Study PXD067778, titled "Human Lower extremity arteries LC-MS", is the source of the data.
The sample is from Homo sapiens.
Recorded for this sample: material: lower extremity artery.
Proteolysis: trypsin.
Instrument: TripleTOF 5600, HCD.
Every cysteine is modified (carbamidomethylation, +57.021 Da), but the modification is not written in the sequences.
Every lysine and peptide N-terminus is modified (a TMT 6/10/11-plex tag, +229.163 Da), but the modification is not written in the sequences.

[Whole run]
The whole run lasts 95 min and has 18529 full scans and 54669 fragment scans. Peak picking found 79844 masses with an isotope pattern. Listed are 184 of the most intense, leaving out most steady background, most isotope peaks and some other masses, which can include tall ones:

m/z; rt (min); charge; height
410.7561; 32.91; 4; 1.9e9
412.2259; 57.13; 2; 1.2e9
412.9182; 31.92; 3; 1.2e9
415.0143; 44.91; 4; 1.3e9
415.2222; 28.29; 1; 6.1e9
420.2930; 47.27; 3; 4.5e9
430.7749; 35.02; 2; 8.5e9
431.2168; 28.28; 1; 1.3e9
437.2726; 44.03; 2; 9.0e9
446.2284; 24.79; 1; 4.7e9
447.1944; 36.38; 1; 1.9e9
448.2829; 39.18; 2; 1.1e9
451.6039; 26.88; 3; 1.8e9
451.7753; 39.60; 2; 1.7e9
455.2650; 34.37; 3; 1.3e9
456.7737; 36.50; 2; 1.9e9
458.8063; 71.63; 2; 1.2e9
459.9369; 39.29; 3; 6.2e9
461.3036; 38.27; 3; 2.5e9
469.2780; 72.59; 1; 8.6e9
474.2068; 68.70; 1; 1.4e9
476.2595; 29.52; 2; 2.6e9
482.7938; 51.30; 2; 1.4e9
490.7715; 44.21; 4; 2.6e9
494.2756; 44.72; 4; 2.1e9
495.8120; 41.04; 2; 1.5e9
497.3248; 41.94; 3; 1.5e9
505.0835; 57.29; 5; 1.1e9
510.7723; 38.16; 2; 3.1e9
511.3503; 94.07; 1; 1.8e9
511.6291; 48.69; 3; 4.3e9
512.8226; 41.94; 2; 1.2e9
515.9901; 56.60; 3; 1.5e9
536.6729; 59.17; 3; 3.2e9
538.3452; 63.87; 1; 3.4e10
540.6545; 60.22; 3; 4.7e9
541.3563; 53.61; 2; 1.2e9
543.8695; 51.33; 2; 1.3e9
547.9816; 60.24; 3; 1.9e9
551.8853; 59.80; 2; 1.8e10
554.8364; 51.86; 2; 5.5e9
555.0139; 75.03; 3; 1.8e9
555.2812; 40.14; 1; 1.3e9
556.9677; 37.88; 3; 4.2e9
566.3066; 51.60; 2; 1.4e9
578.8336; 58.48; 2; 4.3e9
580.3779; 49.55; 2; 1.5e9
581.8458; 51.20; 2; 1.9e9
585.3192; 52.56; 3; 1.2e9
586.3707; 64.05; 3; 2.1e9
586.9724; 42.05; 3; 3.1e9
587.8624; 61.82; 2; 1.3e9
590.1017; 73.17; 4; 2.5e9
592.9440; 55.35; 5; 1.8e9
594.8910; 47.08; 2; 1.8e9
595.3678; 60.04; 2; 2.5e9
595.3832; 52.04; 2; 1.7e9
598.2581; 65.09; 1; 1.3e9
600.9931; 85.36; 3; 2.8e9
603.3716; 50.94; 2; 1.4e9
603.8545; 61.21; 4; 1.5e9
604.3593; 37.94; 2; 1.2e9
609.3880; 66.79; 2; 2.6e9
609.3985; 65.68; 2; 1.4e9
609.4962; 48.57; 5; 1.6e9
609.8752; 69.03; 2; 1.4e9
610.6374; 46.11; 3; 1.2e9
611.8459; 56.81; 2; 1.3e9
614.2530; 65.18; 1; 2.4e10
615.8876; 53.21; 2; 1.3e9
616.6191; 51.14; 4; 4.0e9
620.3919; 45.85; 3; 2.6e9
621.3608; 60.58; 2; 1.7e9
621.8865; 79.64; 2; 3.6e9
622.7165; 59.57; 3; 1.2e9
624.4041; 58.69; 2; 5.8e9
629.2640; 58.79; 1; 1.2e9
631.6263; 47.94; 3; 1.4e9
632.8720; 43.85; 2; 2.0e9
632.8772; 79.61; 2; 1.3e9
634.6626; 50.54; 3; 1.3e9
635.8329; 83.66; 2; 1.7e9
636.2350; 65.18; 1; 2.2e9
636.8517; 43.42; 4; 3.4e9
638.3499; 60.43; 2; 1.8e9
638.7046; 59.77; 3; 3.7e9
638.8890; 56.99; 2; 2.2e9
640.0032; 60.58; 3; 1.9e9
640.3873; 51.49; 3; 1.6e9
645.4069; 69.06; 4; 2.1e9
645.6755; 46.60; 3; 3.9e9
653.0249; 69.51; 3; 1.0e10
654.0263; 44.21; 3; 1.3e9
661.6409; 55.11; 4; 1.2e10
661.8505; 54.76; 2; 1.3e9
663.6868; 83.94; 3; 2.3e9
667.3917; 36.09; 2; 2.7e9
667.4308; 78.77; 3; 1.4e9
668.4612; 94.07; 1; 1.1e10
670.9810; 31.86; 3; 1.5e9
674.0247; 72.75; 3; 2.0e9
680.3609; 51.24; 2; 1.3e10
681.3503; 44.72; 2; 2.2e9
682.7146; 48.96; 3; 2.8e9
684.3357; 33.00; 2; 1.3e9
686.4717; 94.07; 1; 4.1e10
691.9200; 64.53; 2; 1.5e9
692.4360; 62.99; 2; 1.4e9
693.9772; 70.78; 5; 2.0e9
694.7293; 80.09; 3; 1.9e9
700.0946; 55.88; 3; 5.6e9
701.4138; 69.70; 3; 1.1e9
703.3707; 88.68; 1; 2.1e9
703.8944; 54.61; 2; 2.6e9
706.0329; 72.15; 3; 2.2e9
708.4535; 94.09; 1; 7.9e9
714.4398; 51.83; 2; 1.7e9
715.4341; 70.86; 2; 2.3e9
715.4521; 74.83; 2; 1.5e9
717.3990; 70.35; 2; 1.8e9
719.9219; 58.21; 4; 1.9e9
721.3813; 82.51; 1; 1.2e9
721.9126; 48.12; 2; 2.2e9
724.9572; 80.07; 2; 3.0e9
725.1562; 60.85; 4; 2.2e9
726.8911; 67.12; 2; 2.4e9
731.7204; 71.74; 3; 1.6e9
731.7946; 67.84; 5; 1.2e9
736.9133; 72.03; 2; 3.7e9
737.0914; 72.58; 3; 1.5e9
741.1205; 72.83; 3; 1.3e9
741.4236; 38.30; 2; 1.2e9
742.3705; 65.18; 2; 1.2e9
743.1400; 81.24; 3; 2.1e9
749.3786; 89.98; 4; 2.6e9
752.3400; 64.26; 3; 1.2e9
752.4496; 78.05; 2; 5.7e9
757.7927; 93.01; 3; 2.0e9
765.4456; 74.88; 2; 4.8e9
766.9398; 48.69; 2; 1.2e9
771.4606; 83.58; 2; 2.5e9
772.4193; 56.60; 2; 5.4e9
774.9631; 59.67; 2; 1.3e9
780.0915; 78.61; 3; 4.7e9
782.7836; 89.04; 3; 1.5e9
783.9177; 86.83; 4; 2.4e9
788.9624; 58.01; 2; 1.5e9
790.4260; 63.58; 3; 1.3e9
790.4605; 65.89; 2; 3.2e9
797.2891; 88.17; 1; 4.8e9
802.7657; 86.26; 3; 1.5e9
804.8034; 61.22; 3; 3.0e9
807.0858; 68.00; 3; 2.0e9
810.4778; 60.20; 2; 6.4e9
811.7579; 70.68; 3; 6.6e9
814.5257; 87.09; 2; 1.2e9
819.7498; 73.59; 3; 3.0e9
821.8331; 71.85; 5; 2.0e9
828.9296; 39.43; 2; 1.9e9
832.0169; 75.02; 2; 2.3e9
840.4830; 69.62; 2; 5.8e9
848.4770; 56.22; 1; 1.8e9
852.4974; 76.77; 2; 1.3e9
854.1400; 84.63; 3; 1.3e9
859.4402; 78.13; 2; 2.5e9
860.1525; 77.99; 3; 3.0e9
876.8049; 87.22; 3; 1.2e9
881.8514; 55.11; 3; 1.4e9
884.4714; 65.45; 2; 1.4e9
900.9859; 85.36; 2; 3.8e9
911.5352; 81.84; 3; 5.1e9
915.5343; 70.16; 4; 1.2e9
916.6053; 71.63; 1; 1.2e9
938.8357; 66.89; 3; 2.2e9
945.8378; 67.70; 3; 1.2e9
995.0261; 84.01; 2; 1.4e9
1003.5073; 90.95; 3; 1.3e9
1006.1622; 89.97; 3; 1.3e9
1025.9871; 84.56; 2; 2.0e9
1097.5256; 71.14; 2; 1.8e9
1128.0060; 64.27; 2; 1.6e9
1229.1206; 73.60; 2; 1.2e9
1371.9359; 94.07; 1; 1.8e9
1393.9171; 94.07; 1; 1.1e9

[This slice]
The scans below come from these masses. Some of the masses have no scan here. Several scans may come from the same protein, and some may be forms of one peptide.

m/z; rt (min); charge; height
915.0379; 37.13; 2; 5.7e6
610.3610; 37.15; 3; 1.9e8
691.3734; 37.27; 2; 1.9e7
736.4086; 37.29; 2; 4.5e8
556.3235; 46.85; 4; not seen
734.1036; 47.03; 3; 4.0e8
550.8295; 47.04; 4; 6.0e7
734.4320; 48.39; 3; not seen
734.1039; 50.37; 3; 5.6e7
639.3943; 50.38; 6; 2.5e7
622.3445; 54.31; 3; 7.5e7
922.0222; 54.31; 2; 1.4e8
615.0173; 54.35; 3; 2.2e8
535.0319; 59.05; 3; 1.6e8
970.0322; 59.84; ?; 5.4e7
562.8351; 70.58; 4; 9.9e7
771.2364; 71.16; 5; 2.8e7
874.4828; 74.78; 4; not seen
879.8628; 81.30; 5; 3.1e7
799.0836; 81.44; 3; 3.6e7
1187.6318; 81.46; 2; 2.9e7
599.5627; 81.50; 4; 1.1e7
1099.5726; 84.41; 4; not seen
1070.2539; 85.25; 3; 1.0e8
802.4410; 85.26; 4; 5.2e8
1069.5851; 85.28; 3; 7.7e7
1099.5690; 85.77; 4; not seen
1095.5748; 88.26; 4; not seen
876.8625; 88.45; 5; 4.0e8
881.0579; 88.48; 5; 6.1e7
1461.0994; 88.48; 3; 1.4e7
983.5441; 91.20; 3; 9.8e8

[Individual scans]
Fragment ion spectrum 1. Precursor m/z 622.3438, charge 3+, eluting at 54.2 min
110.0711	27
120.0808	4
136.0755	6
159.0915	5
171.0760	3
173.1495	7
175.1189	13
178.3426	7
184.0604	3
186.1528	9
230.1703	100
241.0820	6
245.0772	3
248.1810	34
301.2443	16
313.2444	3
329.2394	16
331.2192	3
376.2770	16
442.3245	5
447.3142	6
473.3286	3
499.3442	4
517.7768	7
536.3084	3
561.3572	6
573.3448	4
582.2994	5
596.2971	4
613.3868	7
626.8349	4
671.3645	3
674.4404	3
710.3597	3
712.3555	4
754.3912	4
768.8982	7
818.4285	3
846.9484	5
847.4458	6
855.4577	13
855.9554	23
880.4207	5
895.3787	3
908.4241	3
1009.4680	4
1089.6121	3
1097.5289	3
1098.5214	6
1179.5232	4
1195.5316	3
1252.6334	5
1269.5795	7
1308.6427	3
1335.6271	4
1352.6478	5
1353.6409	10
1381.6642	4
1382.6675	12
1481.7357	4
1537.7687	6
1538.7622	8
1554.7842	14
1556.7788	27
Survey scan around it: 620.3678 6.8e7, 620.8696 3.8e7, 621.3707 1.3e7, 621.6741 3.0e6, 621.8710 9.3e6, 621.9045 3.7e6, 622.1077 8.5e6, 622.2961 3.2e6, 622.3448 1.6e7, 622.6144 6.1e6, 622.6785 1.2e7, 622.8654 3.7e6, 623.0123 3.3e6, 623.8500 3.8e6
Putative peptide: VLGNPSNEELNAK + a sodium ion in place of a proton (+21.982 Da) (site open), probability 90%
Fragment assignments: {"230.1703": "intact tag", "301.2443": "a1", "329.2394": "b1", "376.2770": "y1", "442.3245": "b2", "447.3142": "y2", "499.3442": "b3", "561.3572": "y3", "613.3868": "b4", "674.4404": "y4", "712.3555": "y11²⁺", "768.8982": "y12²⁺", "1252.6334": "y9"}

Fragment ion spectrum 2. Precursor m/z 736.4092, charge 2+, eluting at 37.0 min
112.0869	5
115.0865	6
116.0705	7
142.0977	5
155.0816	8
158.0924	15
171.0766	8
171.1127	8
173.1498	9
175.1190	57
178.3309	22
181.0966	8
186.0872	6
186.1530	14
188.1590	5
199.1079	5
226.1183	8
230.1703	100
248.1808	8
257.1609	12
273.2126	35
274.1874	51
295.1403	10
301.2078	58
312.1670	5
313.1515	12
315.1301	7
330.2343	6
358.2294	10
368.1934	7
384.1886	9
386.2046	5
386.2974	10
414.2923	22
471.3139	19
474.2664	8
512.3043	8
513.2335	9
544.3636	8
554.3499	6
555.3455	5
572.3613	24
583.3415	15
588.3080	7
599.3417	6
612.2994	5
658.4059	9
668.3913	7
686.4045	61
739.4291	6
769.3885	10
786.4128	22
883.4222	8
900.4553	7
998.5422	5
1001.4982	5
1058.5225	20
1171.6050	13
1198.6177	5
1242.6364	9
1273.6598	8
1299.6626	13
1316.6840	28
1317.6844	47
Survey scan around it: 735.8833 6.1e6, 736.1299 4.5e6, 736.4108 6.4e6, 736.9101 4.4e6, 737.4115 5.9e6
Putative peptide: ALGTNPTNAEVR, probability 99%
Fragment assignments: {"112.0869": "imm R-NH3", "158.0924": "y1-NH3", "171.1127": "internal-LG", "175.1190": "y1", "181.0966": "internal-PT-H2O", "186.0872": "internal-NA", "199.1079": "internal-PT", "230.1703": "intact tag", "257.1609": "y2-NH3", "273.2126": "a1", "274.1874": "y2", "295.1403": "internal-TNP-H2O", "301.2078": "b1", "313.1515": "internal-TNP", "315.1301": "internal-NAE", "384.1886": "internal-PTNA", "386.2046": "y3-NH3", "386.2974": "a2", "414.2923": "b2", "471.3139": "b3", "474.2664": "y4", "513.2335": "internal-PTNAE", "544.3636": "a4", "554.3499": "b4-H2O", "572.3613": "b4", "588.3080": "y5", "612.2994": "internal-PTNAEV", "658.4059": "a5", "668.3913": "b5-H2O", "686.4045": "b5", "769.3885": "y7-NH3", "786.4128": "y7", "883.4222": "y8-NH3", "900.4553": "y8", "998.5422": "b8", "1001.4982": "y9", "1058.5225": "y10", "1171.6050": "y11", "1198.6177": "b10"}

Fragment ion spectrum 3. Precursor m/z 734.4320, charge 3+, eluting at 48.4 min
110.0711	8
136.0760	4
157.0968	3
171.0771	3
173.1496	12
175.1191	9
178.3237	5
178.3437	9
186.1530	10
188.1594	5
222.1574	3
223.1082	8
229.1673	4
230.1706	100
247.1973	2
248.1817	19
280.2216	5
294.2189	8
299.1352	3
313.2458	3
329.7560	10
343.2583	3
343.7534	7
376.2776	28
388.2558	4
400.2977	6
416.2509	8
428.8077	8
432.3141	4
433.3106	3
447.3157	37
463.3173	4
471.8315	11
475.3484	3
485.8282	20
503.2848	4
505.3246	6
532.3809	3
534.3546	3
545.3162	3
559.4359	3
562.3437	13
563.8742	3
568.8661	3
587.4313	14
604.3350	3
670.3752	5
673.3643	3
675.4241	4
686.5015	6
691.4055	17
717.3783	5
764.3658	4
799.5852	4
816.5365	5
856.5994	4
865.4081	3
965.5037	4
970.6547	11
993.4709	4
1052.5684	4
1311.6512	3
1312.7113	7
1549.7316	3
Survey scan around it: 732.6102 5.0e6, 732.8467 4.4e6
Putative peptide: KVLGNPSNEELN[Deamidated]AK, probability 99%
Fragment assignments: {"230.1706": "intact tag", "294.2189": "b1²⁺", "299.1352": "internal-NPS", "343.7534": "b2²⁺", "376.2776": "y1", "400.2977": "b3²⁺", "428.8077": "b4²⁺", "447.3157": "y2", "485.8282": "b5²⁺", "534.3546": "b6²⁺", "545.3162": "y3-NH3", "559.4359": "a1", "562.3437": "y3", "568.8661": "b7-H2O²⁺", "587.4313": "b1", "675.4241": "y4", "686.5015": "b2", "799.5852": "b3", "856.5994": "b4", "970.6547": "b5"}

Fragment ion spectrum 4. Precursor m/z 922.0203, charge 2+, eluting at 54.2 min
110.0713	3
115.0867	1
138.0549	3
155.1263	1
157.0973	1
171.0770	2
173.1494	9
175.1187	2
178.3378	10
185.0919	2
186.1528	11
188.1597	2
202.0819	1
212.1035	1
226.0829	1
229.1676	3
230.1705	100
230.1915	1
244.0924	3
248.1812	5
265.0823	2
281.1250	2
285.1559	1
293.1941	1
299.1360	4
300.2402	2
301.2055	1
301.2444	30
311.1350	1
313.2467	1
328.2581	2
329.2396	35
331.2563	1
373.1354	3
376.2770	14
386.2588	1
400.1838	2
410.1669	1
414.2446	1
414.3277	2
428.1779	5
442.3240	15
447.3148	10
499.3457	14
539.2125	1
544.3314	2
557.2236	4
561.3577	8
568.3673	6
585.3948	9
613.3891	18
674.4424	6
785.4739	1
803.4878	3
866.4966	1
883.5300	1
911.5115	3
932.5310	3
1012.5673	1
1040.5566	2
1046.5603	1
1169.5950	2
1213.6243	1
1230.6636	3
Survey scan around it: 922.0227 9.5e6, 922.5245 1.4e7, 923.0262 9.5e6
Relative to scan 1, this peptide measures about 21.98 Da lighter. The peaks in common include that scan's b1, b2, b3, b4, y1, y2, y3 and y4. Moved by the same mass: that scan's y9 to 1230.6636.
Putative peptide: VLGNPSNEELNAK, probability 99%
Fragment assignments: {"157.0973": "internal-PS-CO", "185.0919": "internal-PS", "202.0819": "internal-SN", "212.1035": "internal-NP", "226.0829": "internal-NE-H2O", "230.1705": "intact tag", "244.0924": "internal-NE", "281.1250": "internal-NPS-H2O", "285.1559": "internal-LGN", "299.1360": "internal-NPS", "301.2444": "a1", "329.2396": "b1", "373.1354": "internal-NEE", "376.2770": "y1", "414.3277": "a2", "428.1779": "internal-PSNE", "442.3240": "b2", "447.3148": "y2", "499.3457": "b3", "544.3314": "y3-NH3", "557.2236": "internal-PSNEE", "561.3577": "y3", "585.3948": "a4", "613.3891": "b4", "674.4424": "y4", "785.4739": "y5-H2O", "803.4878": "y5", "911.5115": "b7", "932.5310": "y6", "1012.5673": "a8", "1040.5566": "b8", "1169.5950": "b9", "1213.6243": "y9-NH3", "1230.6636": "y9"}

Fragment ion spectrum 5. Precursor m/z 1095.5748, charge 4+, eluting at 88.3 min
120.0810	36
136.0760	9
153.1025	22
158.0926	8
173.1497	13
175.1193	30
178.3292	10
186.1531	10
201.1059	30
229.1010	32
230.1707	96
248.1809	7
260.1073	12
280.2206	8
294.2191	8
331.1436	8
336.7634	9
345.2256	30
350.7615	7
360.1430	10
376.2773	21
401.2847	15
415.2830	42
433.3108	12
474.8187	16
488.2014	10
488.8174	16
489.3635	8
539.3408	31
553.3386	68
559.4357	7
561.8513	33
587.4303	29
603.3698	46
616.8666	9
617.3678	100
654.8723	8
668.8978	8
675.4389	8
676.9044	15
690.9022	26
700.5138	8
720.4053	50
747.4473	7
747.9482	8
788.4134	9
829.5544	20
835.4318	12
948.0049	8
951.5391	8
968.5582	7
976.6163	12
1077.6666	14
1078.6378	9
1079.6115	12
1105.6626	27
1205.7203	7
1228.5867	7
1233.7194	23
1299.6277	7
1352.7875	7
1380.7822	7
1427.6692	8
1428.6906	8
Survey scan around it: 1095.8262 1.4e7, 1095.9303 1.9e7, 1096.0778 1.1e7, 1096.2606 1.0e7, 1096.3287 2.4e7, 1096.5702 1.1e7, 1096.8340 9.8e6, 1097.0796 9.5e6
Putative peptide: KIEFEQFLPMMQAISNNKDQATYEDFVEGLR, probability 99%
Fragment assignments: {"120.0810": "imm F", "136.0760": "imm Y", "158.0926": "y1-NH3", "175.1193": "y1", "201.1059": "internal-PM-CO", "229.1010": "internal-PM", "230.1707": "intact tag", "260.1073": "internal-MQ", "294.2191": "b1²⁺", "331.1436": "internal-MQA", "345.2256": "y3", "350.7615": "b2²⁺", "360.1430": "internal-PMM", "415.2830": "b3²⁺", "488.2014": "internal-PMMQ", "488.8174": "b4²⁺", "553.3386": "b5²⁺", "559.4357": "a1", "587.4303": "b1", "617.3678": "b6²⁺", "690.9022": "b7²⁺", "700.5138": "b2", "720.4053": "y6", "747.4473": "b8²⁺", "747.9482": "b8²⁺+i", "829.5544": "b3", "835.4318": "y7", "976.6163": "b4", "1077.6666": "a5", "1105.6626": "b5", "1228.5867": "y10", "1233.7194": "b6", "1299.6277": "y11", "1380.7822": "b7", "1427.6692": "y12"}

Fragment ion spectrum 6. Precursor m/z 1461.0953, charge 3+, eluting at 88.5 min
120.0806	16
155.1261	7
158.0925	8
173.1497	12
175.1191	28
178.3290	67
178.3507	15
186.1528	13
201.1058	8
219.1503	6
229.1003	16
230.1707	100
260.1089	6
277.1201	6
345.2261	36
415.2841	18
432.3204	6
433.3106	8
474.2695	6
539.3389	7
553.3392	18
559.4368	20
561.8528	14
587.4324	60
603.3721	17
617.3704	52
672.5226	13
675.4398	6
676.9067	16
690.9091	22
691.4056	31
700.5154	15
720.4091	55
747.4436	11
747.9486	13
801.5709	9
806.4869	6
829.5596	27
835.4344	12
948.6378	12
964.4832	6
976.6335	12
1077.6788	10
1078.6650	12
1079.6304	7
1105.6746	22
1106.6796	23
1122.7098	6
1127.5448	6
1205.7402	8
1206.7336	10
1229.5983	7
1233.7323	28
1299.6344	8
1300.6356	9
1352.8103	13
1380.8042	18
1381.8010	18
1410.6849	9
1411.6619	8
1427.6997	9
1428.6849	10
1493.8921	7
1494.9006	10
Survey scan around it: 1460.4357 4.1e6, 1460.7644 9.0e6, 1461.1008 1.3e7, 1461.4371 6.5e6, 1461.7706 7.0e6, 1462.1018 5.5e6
Putative peptide: KIEFEQFLPMMQAISNNKDQATYEDFVEGLR selected as M+2, probability 45%; alternatively KIEFEQFLPMMQAISN[Deamidated]NKDQATYEDFVEGLR selected as M+1, probability 20%; alternatively KIEFEQFLPMMQAISNN[Deamidated]KDQATYEDFVEGLR selected as M+1, probability 15%; alternatively KIEFEQFLPMMQAISNNKDQ[Deamidated]ATYEDFVEGLR selected as M+1, probability 10%
Fragment assignments (top candidate): {"120.0806": "imm F", "158.0925": "y1-NH3", "175.1191": "y1", "201.1058": "internal-PM-CO", "229.1003": "internal-PM", "230.1707": "intact tag", "260.1089": "internal-MQ", "277.1201": "internal-EF", "345.2261": "y3", "415.2841": "b3²⁺", "474.2695": "y4", "553.3392": "b5²⁺", "559.4368": "a1", "587.4324": "b1", "617.3704": "b6²⁺", "672.5226": "a2", "690.9091": "b7²⁺", "691.4056": "b7²⁺+i", "700.5154": "b2", "720.4091": "y6", "747.4436": "b8²⁺", "747.9486": "b8²⁺+i", "801.5709": "a3", "829.5596": "b3", "835.4344": "y7", "948.6378": "a4", "964.4832": "y8", "976.6335": "b4", "1077.6788": "a5", "1105.6746": "b5", "1106.6796": "b5+i", "1127.5448": "y9", "1205.7402": "a6", "1206.7336": "a6+i", "1233.7323": "b6", "1299.6344": "y11", "1300.6356": "y11+i", "1352.8103": "a7", "1380.8042": "b7", "1381.8010": "b7+i", "1410.6849": "y12-NH3", "1427.6997": "y12", "1493.8921": "b8", "1494.9006": "b8+i"}

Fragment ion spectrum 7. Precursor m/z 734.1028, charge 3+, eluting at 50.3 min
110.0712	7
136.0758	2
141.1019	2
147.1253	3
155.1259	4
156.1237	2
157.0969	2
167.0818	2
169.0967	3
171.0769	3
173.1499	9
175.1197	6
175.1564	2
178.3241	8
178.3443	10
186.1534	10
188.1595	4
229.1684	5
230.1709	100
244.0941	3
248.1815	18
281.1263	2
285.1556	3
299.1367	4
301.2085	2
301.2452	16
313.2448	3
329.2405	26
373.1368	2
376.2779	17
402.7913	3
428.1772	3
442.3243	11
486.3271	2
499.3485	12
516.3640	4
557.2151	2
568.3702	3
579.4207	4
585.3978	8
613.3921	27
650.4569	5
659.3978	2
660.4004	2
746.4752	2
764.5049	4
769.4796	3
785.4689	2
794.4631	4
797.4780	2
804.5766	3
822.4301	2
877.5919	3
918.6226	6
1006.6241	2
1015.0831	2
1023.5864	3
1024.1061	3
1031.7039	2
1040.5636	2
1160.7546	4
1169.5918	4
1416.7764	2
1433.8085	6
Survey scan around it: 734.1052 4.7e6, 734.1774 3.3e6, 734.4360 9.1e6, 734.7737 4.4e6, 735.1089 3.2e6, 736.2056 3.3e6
Relative to scan 4, this peptide measures about 357.26 Da heavier. Recurring here: that scan's b1, b2, b3, b4, b8 and y1. Moved by the same mass: scan 4's y2 to 804.5766 (y3 here), y3 to 918.6226 (y4 here), y4 to 1031.7039 (y5 here), y5 to 1160.7546 (y6 here).
Putative peptide: VLGNPSNEELNAKK, probability 99%
Fragment assignments: {"230.1709": "intact tag", "281.1263": "internal-NPS-H2O", "285.1556": "internal-LGN", "299.1367": "internal-NPS", "301.2452": "a1", "329.2405": "b1", "373.1368": "internal-NEE", "376.2779": "y1", "402.7913": "y3²⁺", "428.1772": "internal-PSNE", "442.3243": "b2", "499.3485": "b3", "585.3978": "a4", "613.3921": "b4", "769.4796": "a6", "794.4631": "y10²⁺", "797.4780": "b6", "804.5766": "y3", "918.6226": "y4", "1031.7039": "y5", "1040.5636": "b8", "1160.7546": "y6"}

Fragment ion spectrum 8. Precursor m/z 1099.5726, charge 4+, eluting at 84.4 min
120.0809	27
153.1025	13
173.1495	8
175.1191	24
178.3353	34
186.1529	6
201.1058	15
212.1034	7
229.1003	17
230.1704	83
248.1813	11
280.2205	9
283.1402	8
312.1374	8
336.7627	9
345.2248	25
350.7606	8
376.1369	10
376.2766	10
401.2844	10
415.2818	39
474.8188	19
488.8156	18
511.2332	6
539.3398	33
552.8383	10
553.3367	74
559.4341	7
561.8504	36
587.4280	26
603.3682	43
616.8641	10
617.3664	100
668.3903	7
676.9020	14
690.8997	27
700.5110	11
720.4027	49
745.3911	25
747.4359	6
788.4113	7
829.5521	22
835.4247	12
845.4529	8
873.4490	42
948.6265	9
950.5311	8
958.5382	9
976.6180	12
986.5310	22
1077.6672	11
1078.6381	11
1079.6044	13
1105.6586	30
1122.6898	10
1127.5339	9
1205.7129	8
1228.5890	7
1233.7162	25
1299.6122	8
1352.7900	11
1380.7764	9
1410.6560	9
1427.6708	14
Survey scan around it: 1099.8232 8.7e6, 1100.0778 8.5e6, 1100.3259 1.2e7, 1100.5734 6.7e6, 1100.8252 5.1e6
Compared with scan 5, this peptide measures about 15.99 Da heavier. Recurring here: scan 5's b8²⁺, y1, y3, y6, y7, y10, y11 and y12.
Putative peptide: KIEFEQFLPM[Oxidation]MQAISNNKDQATYEDFVEGLR, probability 50%; alternatively KIEFEQFLPMM[Oxidation]QAISNNKDQATYEDFVEGLR, probability 45%
Fragment assignments (top candidate): {"120.0809": "imm F", "175.1191": "y1", "230.1704": "intact tag", "345.2248": "y3", "350.7606": "b2²⁺", "376.1369": "internal-PM[Oxidation]M", "415.2818": "b3²⁺", "488.8156": "b4²⁺", "553.3367": "b5²⁺", "559.4341": "a1", "587.4280": "b1", "617.3664": "b6²⁺", "690.8997": "b7²⁺", "700.5110": "b2", "720.4027": "y6", "747.4359": "b8²⁺", "829.5521": "b3", "835.4247": "y7", "948.6265": "a4", "976.6180": "b4", "1077.6672": "a5", "1105.6586": "b5", "1127.5339": "y9", "1228.5890": "y10", "1233.7162": "b6", "1299.6122": "y11", "1352.7900": "a7", "1380.7764": "b7", "1410.6560": "y12-NH3", "1427.6708": "y12"}

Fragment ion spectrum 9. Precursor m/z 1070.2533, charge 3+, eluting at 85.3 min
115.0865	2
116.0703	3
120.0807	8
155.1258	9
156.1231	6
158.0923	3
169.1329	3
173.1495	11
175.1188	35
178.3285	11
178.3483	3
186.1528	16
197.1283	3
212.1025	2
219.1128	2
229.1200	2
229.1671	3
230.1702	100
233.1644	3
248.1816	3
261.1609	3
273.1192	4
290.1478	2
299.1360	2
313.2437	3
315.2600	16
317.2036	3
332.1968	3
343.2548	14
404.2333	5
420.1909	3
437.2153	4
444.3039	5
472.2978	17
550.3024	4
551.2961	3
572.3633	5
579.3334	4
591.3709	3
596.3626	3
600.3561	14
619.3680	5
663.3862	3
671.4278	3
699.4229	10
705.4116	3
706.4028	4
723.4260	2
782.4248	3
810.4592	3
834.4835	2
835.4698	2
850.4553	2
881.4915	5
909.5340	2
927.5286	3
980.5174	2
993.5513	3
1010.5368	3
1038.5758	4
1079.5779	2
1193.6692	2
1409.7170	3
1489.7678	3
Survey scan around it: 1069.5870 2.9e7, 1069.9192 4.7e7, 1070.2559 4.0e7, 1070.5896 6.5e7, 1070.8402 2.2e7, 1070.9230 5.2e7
Putative peptide: IEFSKEQQDEFKEAFLLFDR selected as M+2, probability 98%
Fragment assignments: {"120.0807": "imm F", "158.0923": "y1-NH3", "175.1188": "y1", "219.1128": "y3²⁺", "230.1702": "intact tag", "273.1192": "y2-NH3", "290.1478": "y2", "315.2600": "a1", "332.1968": "y5²⁺", "343.2548": "b1", "420.1909": "y3-NH3", "437.2153": "y3", "444.3039": "a2", "472.2978": "b2", "550.3024": "y4", "591.3709": "a3", "619.3680": "b3", "663.3862": "y5", "706.4028": "b4", "782.4248": "b9²⁺", "810.4592": "y6", "881.4915": "y7", "1010.5368": "y8"}

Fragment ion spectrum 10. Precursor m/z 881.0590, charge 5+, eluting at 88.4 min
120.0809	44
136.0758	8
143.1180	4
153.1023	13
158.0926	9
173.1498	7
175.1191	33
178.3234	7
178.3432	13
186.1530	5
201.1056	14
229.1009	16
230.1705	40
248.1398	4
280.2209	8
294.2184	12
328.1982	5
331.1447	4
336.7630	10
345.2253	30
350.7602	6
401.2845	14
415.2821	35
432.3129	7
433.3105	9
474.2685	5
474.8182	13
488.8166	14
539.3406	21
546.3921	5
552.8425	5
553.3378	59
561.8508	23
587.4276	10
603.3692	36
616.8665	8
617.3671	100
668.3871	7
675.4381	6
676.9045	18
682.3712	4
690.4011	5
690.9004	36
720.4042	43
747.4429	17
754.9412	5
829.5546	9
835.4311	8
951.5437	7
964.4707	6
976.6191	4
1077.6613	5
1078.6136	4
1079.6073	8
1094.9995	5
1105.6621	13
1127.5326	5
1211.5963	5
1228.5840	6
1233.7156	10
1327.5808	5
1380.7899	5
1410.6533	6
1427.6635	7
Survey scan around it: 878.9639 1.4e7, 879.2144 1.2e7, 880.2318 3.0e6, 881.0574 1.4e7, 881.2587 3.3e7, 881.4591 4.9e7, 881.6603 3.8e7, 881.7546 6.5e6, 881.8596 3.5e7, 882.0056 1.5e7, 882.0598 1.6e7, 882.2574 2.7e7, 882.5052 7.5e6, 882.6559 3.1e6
Relative to scan 5, the neutral mass is about 21.99 Da heavier. Shared peaks include scan 5's b7, b7²⁺, b8²⁺, y1, y3, y6, y7 and y10.
Putative peptide: KIEFEQFLPMMQAISNNKDQATYEDFVEGLR, carrying a sodium ion in place of a proton (+21.982 Da) at an undetermined site, probability 90%
Fragment assignments: {"120.0809": "imm F", "136.0758": "imm Y", "158.0926": "y1-NH3", "175.1191": "y1", "201.1056": "internal-PM-CO", "229.1009": "internal-PM", "230.1705": "intact tag", "294.2184": "b1²⁺", "328.1982": "y3-NH3", "331.1447": "internal-MQA", "345.2253": "y3", "350.7602": "b2²⁺", "415.2821": "b3²⁺", "474.2685": "y4", "488.8166": "b4²⁺", "553.3378": "b5²⁺", "587.4276": "b1", "617.3671": "b6²⁺", "690.9004": "b7²⁺", "720.4042": "y6", "747.4429": "b8²⁺", "829.5546": "b3", "835.4311": "y7", "964.4707": "y8", "976.6191": "b4", "1105.6621": "b5", "1127.5326": "y9", "1228.5840": "y10", "1233.7156": "b6", "1380.7899": "b7", "1410.6533": "y12-NH3"}

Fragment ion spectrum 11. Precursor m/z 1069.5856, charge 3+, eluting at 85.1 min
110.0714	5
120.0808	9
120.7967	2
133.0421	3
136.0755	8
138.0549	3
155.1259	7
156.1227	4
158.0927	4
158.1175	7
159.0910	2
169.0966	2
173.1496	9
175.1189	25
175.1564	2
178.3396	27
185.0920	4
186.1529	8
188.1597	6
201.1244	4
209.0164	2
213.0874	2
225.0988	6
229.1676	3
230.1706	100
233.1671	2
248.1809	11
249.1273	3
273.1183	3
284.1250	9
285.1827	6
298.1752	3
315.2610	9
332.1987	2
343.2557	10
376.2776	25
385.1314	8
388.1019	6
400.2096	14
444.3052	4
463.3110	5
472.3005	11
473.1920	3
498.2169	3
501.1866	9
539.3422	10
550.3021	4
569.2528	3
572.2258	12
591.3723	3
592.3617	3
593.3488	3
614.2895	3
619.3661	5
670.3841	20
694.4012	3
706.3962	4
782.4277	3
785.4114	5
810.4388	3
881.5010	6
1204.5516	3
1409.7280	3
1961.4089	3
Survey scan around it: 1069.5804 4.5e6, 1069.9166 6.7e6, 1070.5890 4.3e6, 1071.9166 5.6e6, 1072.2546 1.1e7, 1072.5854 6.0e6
Putative peptide: IEFSKEQQDEFKEAFLLFDR, probability 99%
Fragment assignments: {"120.0808": "imm F", "158.0927": "y1-NH3", "175.1189": "y1", "230.1706": "intact tag", "273.1183": "y2-NH3", "315.2610": "a1", "332.1987": "y5²⁺", "343.2557": "b1", "444.3052": "a2", "472.3005": "b2", "550.3021": "y4", "591.3723": "a3", "619.3661": "b3", "706.3962": "b4", "782.4277": "b9²⁺", "810.4388": "y6", "881.5010": "y7"}

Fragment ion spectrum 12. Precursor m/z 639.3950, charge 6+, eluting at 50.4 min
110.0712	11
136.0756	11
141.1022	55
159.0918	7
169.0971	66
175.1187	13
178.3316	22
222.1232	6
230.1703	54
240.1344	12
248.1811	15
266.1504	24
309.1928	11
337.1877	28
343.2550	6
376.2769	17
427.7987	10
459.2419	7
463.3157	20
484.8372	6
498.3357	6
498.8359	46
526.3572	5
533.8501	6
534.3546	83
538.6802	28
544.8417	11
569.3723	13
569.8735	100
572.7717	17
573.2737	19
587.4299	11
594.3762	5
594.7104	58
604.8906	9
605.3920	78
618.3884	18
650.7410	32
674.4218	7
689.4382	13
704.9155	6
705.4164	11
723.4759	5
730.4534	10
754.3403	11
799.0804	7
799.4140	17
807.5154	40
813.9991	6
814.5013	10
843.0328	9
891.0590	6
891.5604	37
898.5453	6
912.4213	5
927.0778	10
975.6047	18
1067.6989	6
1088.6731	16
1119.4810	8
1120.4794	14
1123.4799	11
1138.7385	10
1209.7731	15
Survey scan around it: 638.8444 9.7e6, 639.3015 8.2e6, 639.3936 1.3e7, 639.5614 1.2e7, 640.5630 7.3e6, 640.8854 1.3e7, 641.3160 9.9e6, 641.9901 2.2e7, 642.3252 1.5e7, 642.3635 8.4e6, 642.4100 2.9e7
Putative peptide: KPVAAAAAAPAPAPAPAPAPAPAKPKEEK, probability 99%
Fragment assignments: {"141.1022": "internal-AP-CO", "169.0971": "internal-AP", "230.1703": "intact tag", "240.1344": "internal-AAP", "266.1504": "internal-PAP", "337.1877": "internal-APAP", "376.2769": "y1", "427.7987": "b4²⁺", "463.3157": "b5²⁺", "498.8359": "b6²⁺", "526.3572": "internal-PAK", "534.3546": "b7²⁺", "538.6802": "y8³⁺", "544.8417": "y5²⁺", "569.8735": "b8²⁺", "587.4299": "b1", "594.7104": "y10³⁺", "605.3920": "b9²⁺", "618.3884": "y11³⁺", "650.7410": "y12³⁺", "674.4218": "y13³⁺", "689.4382": "b11²⁺", "723.4759": "y6²⁺", "730.4534": "y15³⁺", "807.5154": "y8²⁺", "843.0328": "y9²⁺", "891.5604": "y10²⁺", "898.5453": "y21³⁺", "927.0778": "y11²⁺", "975.6047": "y12²⁺", "1067.6989": "b7", "1088.6731": "y5", "1138.7385": "b8", "1209.7731": "b9"}

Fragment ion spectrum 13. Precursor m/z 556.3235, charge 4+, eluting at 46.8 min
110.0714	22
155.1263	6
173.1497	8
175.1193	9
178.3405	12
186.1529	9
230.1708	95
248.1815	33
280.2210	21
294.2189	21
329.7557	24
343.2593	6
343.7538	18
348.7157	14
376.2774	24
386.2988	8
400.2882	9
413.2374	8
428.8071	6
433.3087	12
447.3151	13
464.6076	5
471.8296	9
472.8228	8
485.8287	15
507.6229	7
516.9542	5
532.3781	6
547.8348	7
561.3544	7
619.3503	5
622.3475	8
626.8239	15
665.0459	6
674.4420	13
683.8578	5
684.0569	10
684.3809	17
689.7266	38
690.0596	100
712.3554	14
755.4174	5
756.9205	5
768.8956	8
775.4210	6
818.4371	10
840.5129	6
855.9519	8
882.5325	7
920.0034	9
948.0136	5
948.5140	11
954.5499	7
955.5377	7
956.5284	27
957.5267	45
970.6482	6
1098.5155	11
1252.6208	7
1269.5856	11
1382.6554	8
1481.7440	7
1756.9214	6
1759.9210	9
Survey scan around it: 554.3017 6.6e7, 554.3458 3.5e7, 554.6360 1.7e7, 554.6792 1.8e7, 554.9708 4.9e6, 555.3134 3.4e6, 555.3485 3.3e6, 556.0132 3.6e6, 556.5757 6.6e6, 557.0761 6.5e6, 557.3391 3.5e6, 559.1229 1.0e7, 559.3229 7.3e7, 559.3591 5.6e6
Compared with scan 1, this peptide measures about 357.26 Da heavier. The peaks in common include that scan's y1, y2, y3, y4, y11²⁺ and y12²⁺. Shifted by that mass: that scan's b4 to 970.6482 (b5 here).
Putative peptide: KVLGNPSNEELNAK and a sodium ion in place of a proton (+21.982 Da), position not fixed by the fragments, probability 90%
Fragment assignments: {"230.1708": "intact tag", "294.2189": "b1²⁺", "343.7538": "b2²⁺", "376.2774": "y1", "428.8071": "b4²⁺", "447.3151": "y2", "485.8287": "b5²⁺", "561.3544": "y3", "626.8239": "y9²⁺", "674.4420": "y4", "712.3554": "y11²⁺", "768.8956": "y12²⁺", "818.4371": "y13²⁺", "970.6482": "b5"}

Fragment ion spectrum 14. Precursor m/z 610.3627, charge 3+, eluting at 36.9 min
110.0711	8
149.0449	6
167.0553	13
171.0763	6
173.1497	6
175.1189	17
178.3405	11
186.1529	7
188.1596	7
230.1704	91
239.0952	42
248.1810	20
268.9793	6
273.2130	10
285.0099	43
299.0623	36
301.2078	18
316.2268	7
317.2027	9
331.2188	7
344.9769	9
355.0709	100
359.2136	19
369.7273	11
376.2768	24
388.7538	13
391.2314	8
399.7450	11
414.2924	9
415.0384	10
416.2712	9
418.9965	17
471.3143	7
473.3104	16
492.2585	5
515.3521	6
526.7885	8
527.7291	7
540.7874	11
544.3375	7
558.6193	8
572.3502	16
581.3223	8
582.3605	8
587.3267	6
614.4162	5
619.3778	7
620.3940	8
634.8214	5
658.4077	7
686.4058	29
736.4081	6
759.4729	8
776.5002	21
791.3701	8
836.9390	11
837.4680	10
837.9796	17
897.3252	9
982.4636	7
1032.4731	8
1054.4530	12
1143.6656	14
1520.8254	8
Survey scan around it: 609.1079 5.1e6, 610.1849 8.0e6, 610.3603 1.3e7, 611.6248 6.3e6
Against scan 2, the neutral mass is about 357.26 Da heavier. The peaks in common include scan 2's b1, b2, b3 and b5. Shifted by that mass: scan 2's y7 to 1143.6656 (y8 here).
Putative peptide: ALGTNPTNAEVRK, probability 99%
Fragment assignments: {"230.1704": "intact tag", "273.2130": "a1", "301.2078": "b1", "316.2268": "y3²⁺", "376.2768": "y1", "414.2924": "b2", "416.2712": "y5²⁺", "471.3143": "b3", "515.3521": "y2-NH3", "614.4162": "y3-NH3", "658.4077": "a5", "686.4058": "b5", "1143.6656": "y8"}

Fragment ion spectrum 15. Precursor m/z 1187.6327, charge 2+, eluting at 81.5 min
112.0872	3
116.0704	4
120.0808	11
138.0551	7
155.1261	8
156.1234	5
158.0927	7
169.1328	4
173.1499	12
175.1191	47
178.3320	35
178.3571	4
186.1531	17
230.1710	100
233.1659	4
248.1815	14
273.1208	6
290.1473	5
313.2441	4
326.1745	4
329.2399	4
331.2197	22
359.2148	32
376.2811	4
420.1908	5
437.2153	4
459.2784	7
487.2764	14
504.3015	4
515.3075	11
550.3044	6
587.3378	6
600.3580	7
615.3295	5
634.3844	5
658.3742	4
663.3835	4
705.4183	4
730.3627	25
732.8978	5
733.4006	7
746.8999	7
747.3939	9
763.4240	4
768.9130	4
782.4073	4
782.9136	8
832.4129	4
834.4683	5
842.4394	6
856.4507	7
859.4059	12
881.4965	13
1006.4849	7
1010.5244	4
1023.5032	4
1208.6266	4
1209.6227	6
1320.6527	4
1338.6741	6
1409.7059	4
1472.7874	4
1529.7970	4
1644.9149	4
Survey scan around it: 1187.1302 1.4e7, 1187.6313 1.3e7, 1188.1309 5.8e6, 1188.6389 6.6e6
Putative peptide: EQQDEFKEAFLLFDR selected as M+1, probability 99%
Fragment assignments: {"112.0872": "imm R-NH3", "120.0808": "imm F", "158.0927": "y1-NH3", "175.1191": "y1", "230.1710": "intact tag", "273.1208": "y2-NH3", "290.1473": "y2", "331.2197": "a1", "359.2148": "b1", "420.1908": "y3-NH3", "437.2153": "y3", "459.2784": "a2", "487.2764": "b2", "550.3044": "y4", "587.3378": "a3", "615.3295": "b3", "634.3844": "internal-EFK", "663.3835": "y5", "705.4183": "internal-FKEA", "730.3627": "b4", "746.8999": "b8²⁺", "763.4240": "internal-EFKE", "782.4073": "b9²⁺", "782.9136": "b9²⁺+i", "859.4059": "b5", "881.4965": "y7", "1006.4849": "b6", "1010.5244": "y8"}

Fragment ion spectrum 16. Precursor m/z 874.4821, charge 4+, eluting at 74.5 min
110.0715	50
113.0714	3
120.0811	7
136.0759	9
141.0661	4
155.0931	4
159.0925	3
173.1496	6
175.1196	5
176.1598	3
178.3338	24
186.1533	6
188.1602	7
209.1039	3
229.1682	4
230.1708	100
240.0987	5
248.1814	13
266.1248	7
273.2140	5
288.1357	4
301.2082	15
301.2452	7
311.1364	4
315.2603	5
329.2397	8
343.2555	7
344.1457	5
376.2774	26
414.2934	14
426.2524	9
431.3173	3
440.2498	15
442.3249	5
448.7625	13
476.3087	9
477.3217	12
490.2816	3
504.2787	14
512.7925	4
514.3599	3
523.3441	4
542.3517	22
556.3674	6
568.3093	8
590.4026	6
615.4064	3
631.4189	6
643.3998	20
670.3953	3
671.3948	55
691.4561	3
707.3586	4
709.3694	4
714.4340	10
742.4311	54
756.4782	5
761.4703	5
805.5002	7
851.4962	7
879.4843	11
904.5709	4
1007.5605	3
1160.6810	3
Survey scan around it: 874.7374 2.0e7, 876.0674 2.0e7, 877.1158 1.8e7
Putative peptide: ALQEAHQQALDDLQAEEDKVNSLNK, probability 90%
Fragment assignments: {"110.0715": "imm H", "209.1039": "internal-AH", "230.1708": "intact tag", "266.1248": "internal-HQ", "273.2140": "a1", "301.2082": "b1", "344.1457": "internal-LDD", "376.2774": "y1", "414.2934": "b2", "440.2498": "b6²⁺", "504.2787": "b7²⁺", "514.3599": "a3", "542.3517": "b3", "568.3093": "b8²⁺", "643.3998": "a4", "671.3948": "b4", "709.3694": "b11-NH3²⁺", "714.4340": "a5", "742.4311": "b5", "851.4962": "a6", "879.4843": "b6"}

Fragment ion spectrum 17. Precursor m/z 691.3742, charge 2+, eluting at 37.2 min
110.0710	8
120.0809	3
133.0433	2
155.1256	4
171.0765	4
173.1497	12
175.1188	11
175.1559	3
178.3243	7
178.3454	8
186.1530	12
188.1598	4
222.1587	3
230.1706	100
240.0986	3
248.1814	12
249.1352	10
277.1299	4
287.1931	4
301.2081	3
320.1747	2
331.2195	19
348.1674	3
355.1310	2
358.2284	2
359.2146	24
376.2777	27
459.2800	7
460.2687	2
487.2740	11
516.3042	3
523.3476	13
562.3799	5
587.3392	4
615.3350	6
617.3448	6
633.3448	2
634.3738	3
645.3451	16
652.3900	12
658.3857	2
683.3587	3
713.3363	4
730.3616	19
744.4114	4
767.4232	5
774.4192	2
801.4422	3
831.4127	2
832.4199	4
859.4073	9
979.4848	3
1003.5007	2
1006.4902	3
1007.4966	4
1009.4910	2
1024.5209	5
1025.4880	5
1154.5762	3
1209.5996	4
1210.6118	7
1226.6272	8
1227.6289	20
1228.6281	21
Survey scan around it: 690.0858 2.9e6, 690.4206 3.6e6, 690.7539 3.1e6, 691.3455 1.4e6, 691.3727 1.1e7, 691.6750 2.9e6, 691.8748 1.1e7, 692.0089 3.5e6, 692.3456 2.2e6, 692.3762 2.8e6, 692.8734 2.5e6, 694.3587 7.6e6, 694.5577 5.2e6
Putative peptide: EQQDEFK, probability 99%
Fragment assignments: {"120.0809": "imm F", "230.1706": "intact tag", "331.2195": "a1", "359.2146": "b1", "376.2777": "y1", "459.2800": "a2", "487.2740": "b2", "523.3476": "y2", "587.3392": "a3", "615.3350": "b3", "634.3738": "y3-H2O", "652.3900": "y3", "713.3363": "b4-NH3", "730.3616": "b4", "767.4232": "y4", "831.4127": "a5", "859.4073": "b5"}

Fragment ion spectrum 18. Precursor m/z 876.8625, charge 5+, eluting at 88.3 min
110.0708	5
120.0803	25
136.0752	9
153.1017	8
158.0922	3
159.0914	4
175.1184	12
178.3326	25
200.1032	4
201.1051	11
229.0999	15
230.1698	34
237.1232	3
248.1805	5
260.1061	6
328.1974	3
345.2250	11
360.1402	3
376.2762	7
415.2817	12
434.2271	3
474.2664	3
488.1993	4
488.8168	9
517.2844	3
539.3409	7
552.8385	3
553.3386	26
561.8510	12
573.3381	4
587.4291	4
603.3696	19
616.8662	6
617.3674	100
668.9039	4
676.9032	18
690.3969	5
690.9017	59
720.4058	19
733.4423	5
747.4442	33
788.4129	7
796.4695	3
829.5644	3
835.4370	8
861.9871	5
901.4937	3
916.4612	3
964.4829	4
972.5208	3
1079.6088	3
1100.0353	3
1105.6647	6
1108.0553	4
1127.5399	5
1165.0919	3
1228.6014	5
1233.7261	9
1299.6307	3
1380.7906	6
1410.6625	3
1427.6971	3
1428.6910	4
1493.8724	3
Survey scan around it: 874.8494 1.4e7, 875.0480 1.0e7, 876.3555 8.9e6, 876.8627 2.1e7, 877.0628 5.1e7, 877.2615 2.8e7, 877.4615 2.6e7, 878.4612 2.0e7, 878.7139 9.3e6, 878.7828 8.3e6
Putative peptide: KIEFEQFLPMMQAISNNKDQATYEDFVEGLR selected as M+1, probability 95%
Fragment assignments: {"120.0803": "imm F", "136.0752": "imm Y", "158.0922": "y1-NH3", "175.1184": "y1", "200.1032": "internal-QA", "201.1051": "internal-PM-CO", "229.0999": "internal-PM", "230.1698": "intact tag", "260.1061": "internal-MQ", "328.1974": "y3-NH3", "345.2250": "y3", "360.1402": "internal-PMM", "415.2817": "b3²⁺", "474.2664": "y4", "488.1993": "internal-PMMQ", "488.8168": "b4²⁺", "553.3386": "b5²⁺", "573.3381": "y5", "587.4291": "b1", "617.3674": "b6²⁺", "690.9017": "b7²⁺", "720.4058": "y6", "747.4442": "b8²⁺", "829.5644": "b3", "835.4370": "y7", "964.4829": "y8", "1105.6647": "b5", "1108.0553": "y17²⁺", "1127.5399": "y9", "1228.6014": "y10", "1233.7261": "b6", "1299.6307": "y11", "1380.7906": "b7", "1410.6625": "y12-NH3", "1427.6971": "y12", "1428.6910": "y12+i", "1493.8724": "b8"}

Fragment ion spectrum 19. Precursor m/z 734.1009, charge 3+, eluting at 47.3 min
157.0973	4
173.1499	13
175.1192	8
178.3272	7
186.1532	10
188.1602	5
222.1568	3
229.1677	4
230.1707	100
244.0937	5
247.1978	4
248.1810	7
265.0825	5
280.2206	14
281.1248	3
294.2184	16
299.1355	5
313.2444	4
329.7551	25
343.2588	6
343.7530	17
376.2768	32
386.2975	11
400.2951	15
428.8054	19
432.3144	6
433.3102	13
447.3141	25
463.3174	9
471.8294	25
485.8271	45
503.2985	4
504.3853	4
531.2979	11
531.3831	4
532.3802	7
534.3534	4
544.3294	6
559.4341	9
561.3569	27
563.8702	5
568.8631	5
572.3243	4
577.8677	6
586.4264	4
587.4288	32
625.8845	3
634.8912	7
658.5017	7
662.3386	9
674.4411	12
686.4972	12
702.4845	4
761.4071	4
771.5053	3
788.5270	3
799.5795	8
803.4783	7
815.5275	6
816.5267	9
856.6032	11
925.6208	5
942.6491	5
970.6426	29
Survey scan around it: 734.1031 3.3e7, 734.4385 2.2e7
Relative to scan 3, this peptide measures about 0.99 Da lighter. The peaks in common include scan 3's b3²⁺, b4, b4²⁺, b5, b5²⁺, b6²⁺, y1 and y2. Shifted by that mass: scan 3's y3 to 561.3569, y4 to 674.4411.
Putative peptide: KVLGNPSNEELNAK, probability 99%
Fragment assignments: {"230.1707": "intact tag", "244.0937": "internal-NE", "281.1248": "internal-NPS-H2O", "294.2184": "b1²⁺", "299.1355": "internal-NPS", "343.7530": "b2²⁺", "376.2768": "y1", "400.2951": "b3²⁺", "428.8054": "b4²⁺", "447.3141": "y2", "485.8271": "b5²⁺", "534.3534": "b6²⁺", "544.3294": "y3-NH3", "559.4341": "a1", "561.3569": "y3", "568.8631": "b7-H2O²⁺", "577.8677": "b7²⁺", "587.4288": "b1", "625.8845": "b8-H2O²⁺", "634.8912": "b8²⁺", "658.5017": "a2", "674.4411": "y4", "686.4972": "b2", "799.5795": "b3", "803.4783": "y5", "856.6032": "b4", "942.6491": "a5", "970.6426": "b5"}

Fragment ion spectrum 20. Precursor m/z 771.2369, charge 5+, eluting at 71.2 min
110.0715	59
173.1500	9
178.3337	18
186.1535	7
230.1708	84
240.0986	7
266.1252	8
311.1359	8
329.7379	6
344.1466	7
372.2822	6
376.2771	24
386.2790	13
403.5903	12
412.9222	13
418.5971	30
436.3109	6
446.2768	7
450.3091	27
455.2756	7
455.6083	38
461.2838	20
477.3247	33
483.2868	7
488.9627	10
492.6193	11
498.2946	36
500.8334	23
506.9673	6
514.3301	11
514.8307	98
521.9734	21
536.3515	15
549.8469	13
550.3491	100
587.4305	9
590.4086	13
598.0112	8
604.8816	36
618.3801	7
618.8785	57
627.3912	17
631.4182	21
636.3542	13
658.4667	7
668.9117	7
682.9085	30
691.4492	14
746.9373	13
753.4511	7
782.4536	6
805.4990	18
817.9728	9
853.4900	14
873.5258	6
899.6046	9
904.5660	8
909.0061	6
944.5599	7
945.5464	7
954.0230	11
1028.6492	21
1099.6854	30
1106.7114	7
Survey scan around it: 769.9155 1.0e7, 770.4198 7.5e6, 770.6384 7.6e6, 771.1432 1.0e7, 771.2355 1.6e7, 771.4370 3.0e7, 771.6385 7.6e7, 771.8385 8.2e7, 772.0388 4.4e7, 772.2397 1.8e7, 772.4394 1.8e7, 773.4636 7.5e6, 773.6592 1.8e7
Against scan 16, the neutral mass is about 357.25 Da heavier. Recurring here: scan 16's y1. Moved by the same mass, divided by the ion's charge: scan 16's b1 to 658.4667 (b2 here), b3 to 899.6046 (b4 here), b4 to 1028.6492 (b5 here), b5 to 1099.6854 (b6 here), b6²⁺ to 618.8785 (b7²⁺ here).
Putative peptide: KALQEAHQQALDDLQAEEDKVNSLNK, probability 99%
Fragment assignments: {"110.0715": "imm H", "230.1708": "intact tag", "266.1252": "internal-HQ", "329.7379": "b2²⁺", "344.1466": "internal-LDD", "376.2771": "y1", "386.2790": "b3²⁺", "412.9222": "b7³⁺", "450.3091": "b4²⁺", "455.6083": "b8³⁺", "498.2946": "b9³⁺", "514.8307": "b5²⁺", "521.9734": "b10³⁺", "550.3491": "b6²⁺", "587.4305": "b1", "598.0112": "b12³⁺", "618.8785": "b7²⁺", "636.3542": "b13³⁺", "658.4667": "b2", "682.9085": "b8²⁺", "746.9373": "b9²⁺", "782.4536": "b10²⁺", "899.6046": "b4", "954.0230": "b13²⁺", "1028.6492": "b5", "1099.6854": "b6"}

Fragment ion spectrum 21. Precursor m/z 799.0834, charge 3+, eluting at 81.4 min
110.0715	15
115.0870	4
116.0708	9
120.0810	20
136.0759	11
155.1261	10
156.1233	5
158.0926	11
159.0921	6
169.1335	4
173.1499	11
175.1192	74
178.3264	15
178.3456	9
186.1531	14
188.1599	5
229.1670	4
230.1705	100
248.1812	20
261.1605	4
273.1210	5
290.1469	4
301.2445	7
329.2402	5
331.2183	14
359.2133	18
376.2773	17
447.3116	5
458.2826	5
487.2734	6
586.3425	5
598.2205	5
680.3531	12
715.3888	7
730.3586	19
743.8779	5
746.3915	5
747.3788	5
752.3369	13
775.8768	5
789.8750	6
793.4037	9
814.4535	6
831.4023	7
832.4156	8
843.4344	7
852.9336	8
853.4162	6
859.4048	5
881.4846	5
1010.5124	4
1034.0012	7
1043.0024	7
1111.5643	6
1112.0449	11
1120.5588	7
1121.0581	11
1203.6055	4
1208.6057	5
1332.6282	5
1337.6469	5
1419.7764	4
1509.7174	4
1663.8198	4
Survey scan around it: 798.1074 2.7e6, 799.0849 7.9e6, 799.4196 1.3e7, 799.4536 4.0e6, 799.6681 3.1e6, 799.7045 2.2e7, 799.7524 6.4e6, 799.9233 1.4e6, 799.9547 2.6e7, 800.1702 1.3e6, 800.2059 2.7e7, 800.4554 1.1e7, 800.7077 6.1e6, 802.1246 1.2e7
Compared with scan 17, the neutral mass is about 1013.49 Da heavier. Recurring here: that scan's b1, b2, b4 and b5.
Putative peptide: EQQDEFKEAFLLFDR plus a sodium ion in place of a proton (+21.982 Da), site not determined, probability 90%
Fragment assignments: {"120.0810": "imm F", "158.0926": "y1-NH3", "175.1192": "y1", "230.1705": "intact tag", "273.1210": "y2-NH3", "290.1469": "y2", "331.2183": "a1", "359.2133": "b1", "487.2734": "b2", "730.3586": "b4", "793.4037": "b9²⁺", "831.4023": "a5", "859.4048": "b5", "881.4846": "y7", "1010.5124": "y14-NH3²⁺"}

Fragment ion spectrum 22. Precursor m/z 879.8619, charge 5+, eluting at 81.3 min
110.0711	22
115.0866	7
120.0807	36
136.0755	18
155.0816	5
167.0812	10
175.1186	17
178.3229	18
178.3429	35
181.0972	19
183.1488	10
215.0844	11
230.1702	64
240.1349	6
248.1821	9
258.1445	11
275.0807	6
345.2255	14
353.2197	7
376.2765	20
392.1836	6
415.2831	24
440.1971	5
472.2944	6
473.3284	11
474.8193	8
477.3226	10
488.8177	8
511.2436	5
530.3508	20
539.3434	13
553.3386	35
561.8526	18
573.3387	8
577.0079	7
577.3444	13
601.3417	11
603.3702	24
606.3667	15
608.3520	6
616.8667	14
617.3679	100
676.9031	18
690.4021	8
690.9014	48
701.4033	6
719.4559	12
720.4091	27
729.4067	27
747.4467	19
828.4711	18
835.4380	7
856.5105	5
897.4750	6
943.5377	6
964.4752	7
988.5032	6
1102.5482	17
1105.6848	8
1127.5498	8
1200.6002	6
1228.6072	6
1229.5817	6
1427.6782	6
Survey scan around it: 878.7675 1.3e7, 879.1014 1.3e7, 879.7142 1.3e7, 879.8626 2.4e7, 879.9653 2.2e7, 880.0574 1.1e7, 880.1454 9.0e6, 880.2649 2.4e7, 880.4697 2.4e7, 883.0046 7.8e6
Compared with scan 5, the neutral mass is about 16.00 Da heavier. Shared peaks include scan 5's b7²⁺, b8²⁺, y1, y3, y6, y7, y10 and y12.
Putative peptide: KIEFEQFLPM[Oxidation]MQAISNNKDQATYEDFVEGLR, probability 50%; alternatively KIEFEQFLPMM[Oxidation]QAISNNKDQATYEDFVEGLR, probability 45%
Fragment assignments (top candidate): {"120.0807": "imm F", "136.0755": "imm Y", "175.1186": "y1", "230.1702": "intact tag", "345.2255": "y3", "415.2831": "b3²⁺", "488.8177": "b4²⁺", "553.3386": "b5²⁺", "573.3387": "y5", "617.3679": "b6²⁺", "690.9014": "b7²⁺", "720.4091": "y6", "747.4467": "b8²⁺", "835.4380": "y7", "964.4752": "y8", "1105.6848": "b5", "1127.5498": "y9", "1228.6072": "y10", "1427.6782": "y12"}
Probably co-isolated: ELEQVCNPIISGLYQGAGGPGPGGFGAQGPK, 4+, precursor 879.21. Ions: y1 376.2765, y2 473.3284, y3 530.3508, b3 601.3417, b4 729.4067, b5 828.4711, b6 988.5032, b7 1102.5482

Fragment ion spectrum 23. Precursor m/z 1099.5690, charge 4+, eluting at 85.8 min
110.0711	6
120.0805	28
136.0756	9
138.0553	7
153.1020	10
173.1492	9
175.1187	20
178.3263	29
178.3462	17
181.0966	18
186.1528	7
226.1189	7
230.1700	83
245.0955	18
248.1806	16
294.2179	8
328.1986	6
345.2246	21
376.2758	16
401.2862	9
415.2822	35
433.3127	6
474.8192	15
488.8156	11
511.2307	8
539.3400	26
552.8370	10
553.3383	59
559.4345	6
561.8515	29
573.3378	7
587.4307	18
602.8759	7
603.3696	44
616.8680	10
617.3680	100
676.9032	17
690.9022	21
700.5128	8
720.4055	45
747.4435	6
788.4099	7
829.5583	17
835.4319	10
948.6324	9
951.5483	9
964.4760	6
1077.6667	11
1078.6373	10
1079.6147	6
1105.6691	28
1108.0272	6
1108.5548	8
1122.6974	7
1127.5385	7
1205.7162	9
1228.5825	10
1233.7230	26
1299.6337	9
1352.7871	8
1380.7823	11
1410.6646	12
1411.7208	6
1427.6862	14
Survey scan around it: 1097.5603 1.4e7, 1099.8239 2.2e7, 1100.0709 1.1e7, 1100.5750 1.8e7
Relative to scan 5, this peptide measures about 15.98 Da heavier. Recurring here: that scan's b8²⁺, y1, y3, y6, y7, y10, y11 and y12.
Putative peptide: KIEFEQFLPM[Oxidation]MQAISNNKDQATYEDFVEGLR, probability 55%; alternatively KIEFEQFLPMM[Oxidation]QAISNNKDQATYEDFVEGLR, probability 45%
Fragment assignments (top candidate): {"120.0805": "imm F", "136.0756": "imm Y", "175.1187": "y1", "230.1700": "intact tag", "245.0955": "internal-PM[Oxidation]", "294.2179": "b1²⁺", "328.1986": "y3-NH3", "345.2246": "y3", "415.2822": "b3²⁺", "488.8156": "b4²⁺", "553.3383": "b5²⁺", "559.4345": "a1", "573.3378": "y5", "587.4307": "b1", "617.3680": "b6²⁺", "690.9022": "b7²⁺", "700.5128": "b2", "720.4055": "y6", "747.4435": "b8²⁺", "829.5583": "b3", "835.4319": "y7", "964.4760": "y8", "1077.6667": "a5", "1105.6691": "b5", "1127.5385": "y9", "1228.5825": "y10", "1233.7230": "b6", "1299.6337": "y11", "1410.6646": "y12-NH3", "1427.6862": "y12"}

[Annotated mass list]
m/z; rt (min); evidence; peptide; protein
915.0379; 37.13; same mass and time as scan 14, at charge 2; ALGTNPTNAEVRK; MYL1
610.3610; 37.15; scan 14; ALGTNPTNAEVRK; MYL1
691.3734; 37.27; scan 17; EQQDEFK; MYL1
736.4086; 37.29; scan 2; ALGTNPTNAEVR; MYL1
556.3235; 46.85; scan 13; KVLGNPSNEELNAK, carrying a sodium ion in place of a proton (+21.982 Da) at an undetermined site; MYL1
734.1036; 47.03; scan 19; KVLGNPSNEELNAK; MYL1
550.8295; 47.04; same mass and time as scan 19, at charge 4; KVLGNPSNEELNAK; MYL1
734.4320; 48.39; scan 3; KVLGNPSNEELN[Deamidated]AK; MYL1
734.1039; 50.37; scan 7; VLGNPSNEELNAKK; MYL1
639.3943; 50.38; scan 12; KPVAAAAAAPAPAPAPAPAPAPAKPKEEK; MYL1
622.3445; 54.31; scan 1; VLGNPSNEELNAK with a sodium ion in place of a proton (+21.982 Da); the site is not settled; MYL1
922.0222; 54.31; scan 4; VLGNPSNEELNAK; MYL1
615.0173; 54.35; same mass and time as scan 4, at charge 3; VLGNPSNEELNAK; MYL1
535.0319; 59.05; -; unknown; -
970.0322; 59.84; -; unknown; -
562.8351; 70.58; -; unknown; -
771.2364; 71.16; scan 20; KALQEAHQQALDDLQAEEDKVNSLNK; MYH3
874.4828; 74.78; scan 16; ALQEAHQQALDDLQAEEDKVNSLNK; MYH3
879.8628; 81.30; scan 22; KIEFEQFLPM[Oxidation]MQAISNNKDQATYEDFVEGLR (site uncertain); MYL1
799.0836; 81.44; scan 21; EQQDEFKEAFLLFDR with a sodium ion in place of a proton (+21.982 Da); the site is not settled; MYL1
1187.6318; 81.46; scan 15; EQQDEFKEAFLLFDR selected as M+1; MYL1
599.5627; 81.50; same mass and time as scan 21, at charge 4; EQQDEFKEAFLLFDR plus a sodium ion in place of a proton (+21.982 Da), site not determined; MYL1
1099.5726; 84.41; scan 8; KIEFEQFLPM[Oxidation]MQAISNNKDQATYEDFVEGLR (site uncertain); MYL1
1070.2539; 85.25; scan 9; IEFSKEQQDEFKEAFLLFDR selected as M+2; MYL1
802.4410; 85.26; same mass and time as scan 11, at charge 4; IEFSKEQQDEFKEAFLLFDR; MYL1
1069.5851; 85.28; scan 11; IEFSKEQQDEFKEAFLLFDR; MYL1
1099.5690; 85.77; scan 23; KIEFEQFLPM[Oxidation]MQAISNNKDQATYEDFVEGLR (site uncertain); MYL1
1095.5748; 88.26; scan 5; KIEFEQFLPMMQAISNNKDQATYEDFVEGLR; MYL1
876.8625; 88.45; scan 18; KIEFEQFLPMMQAISNNKDQATYEDFVEGLR selected as M+1; MYL1
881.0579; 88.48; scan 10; KIEFEQFLPMMQAISNNKDQATYEDFVEGLR with a sodium ion in place of a proton (+21.982 Da); the site is not settled; MYL1
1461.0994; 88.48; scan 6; KIEFEQFLPMMQAISNNKDQATYEDFVEGLR selected as M+2 (uncertain); MYL1
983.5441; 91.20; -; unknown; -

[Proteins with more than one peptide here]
- Scans 1, 2, 3, 4, 5, 6, 7, 8, 9, 10, 11, 12, 13, 14, 15, 17, 18, 19, 21, 22 and 23: 10 peptides of Myosin light chain 1/3, skeletal muscle isoform (MYL1, P05976). These scans cover residues 9-37, 45-64 and 81-137 of its 194 residues.
- Scans 16 and 20: 2 peptides of Myosin-3 (MYH3, P11055). These scans cover residues 998-1023 of its 1940 residues.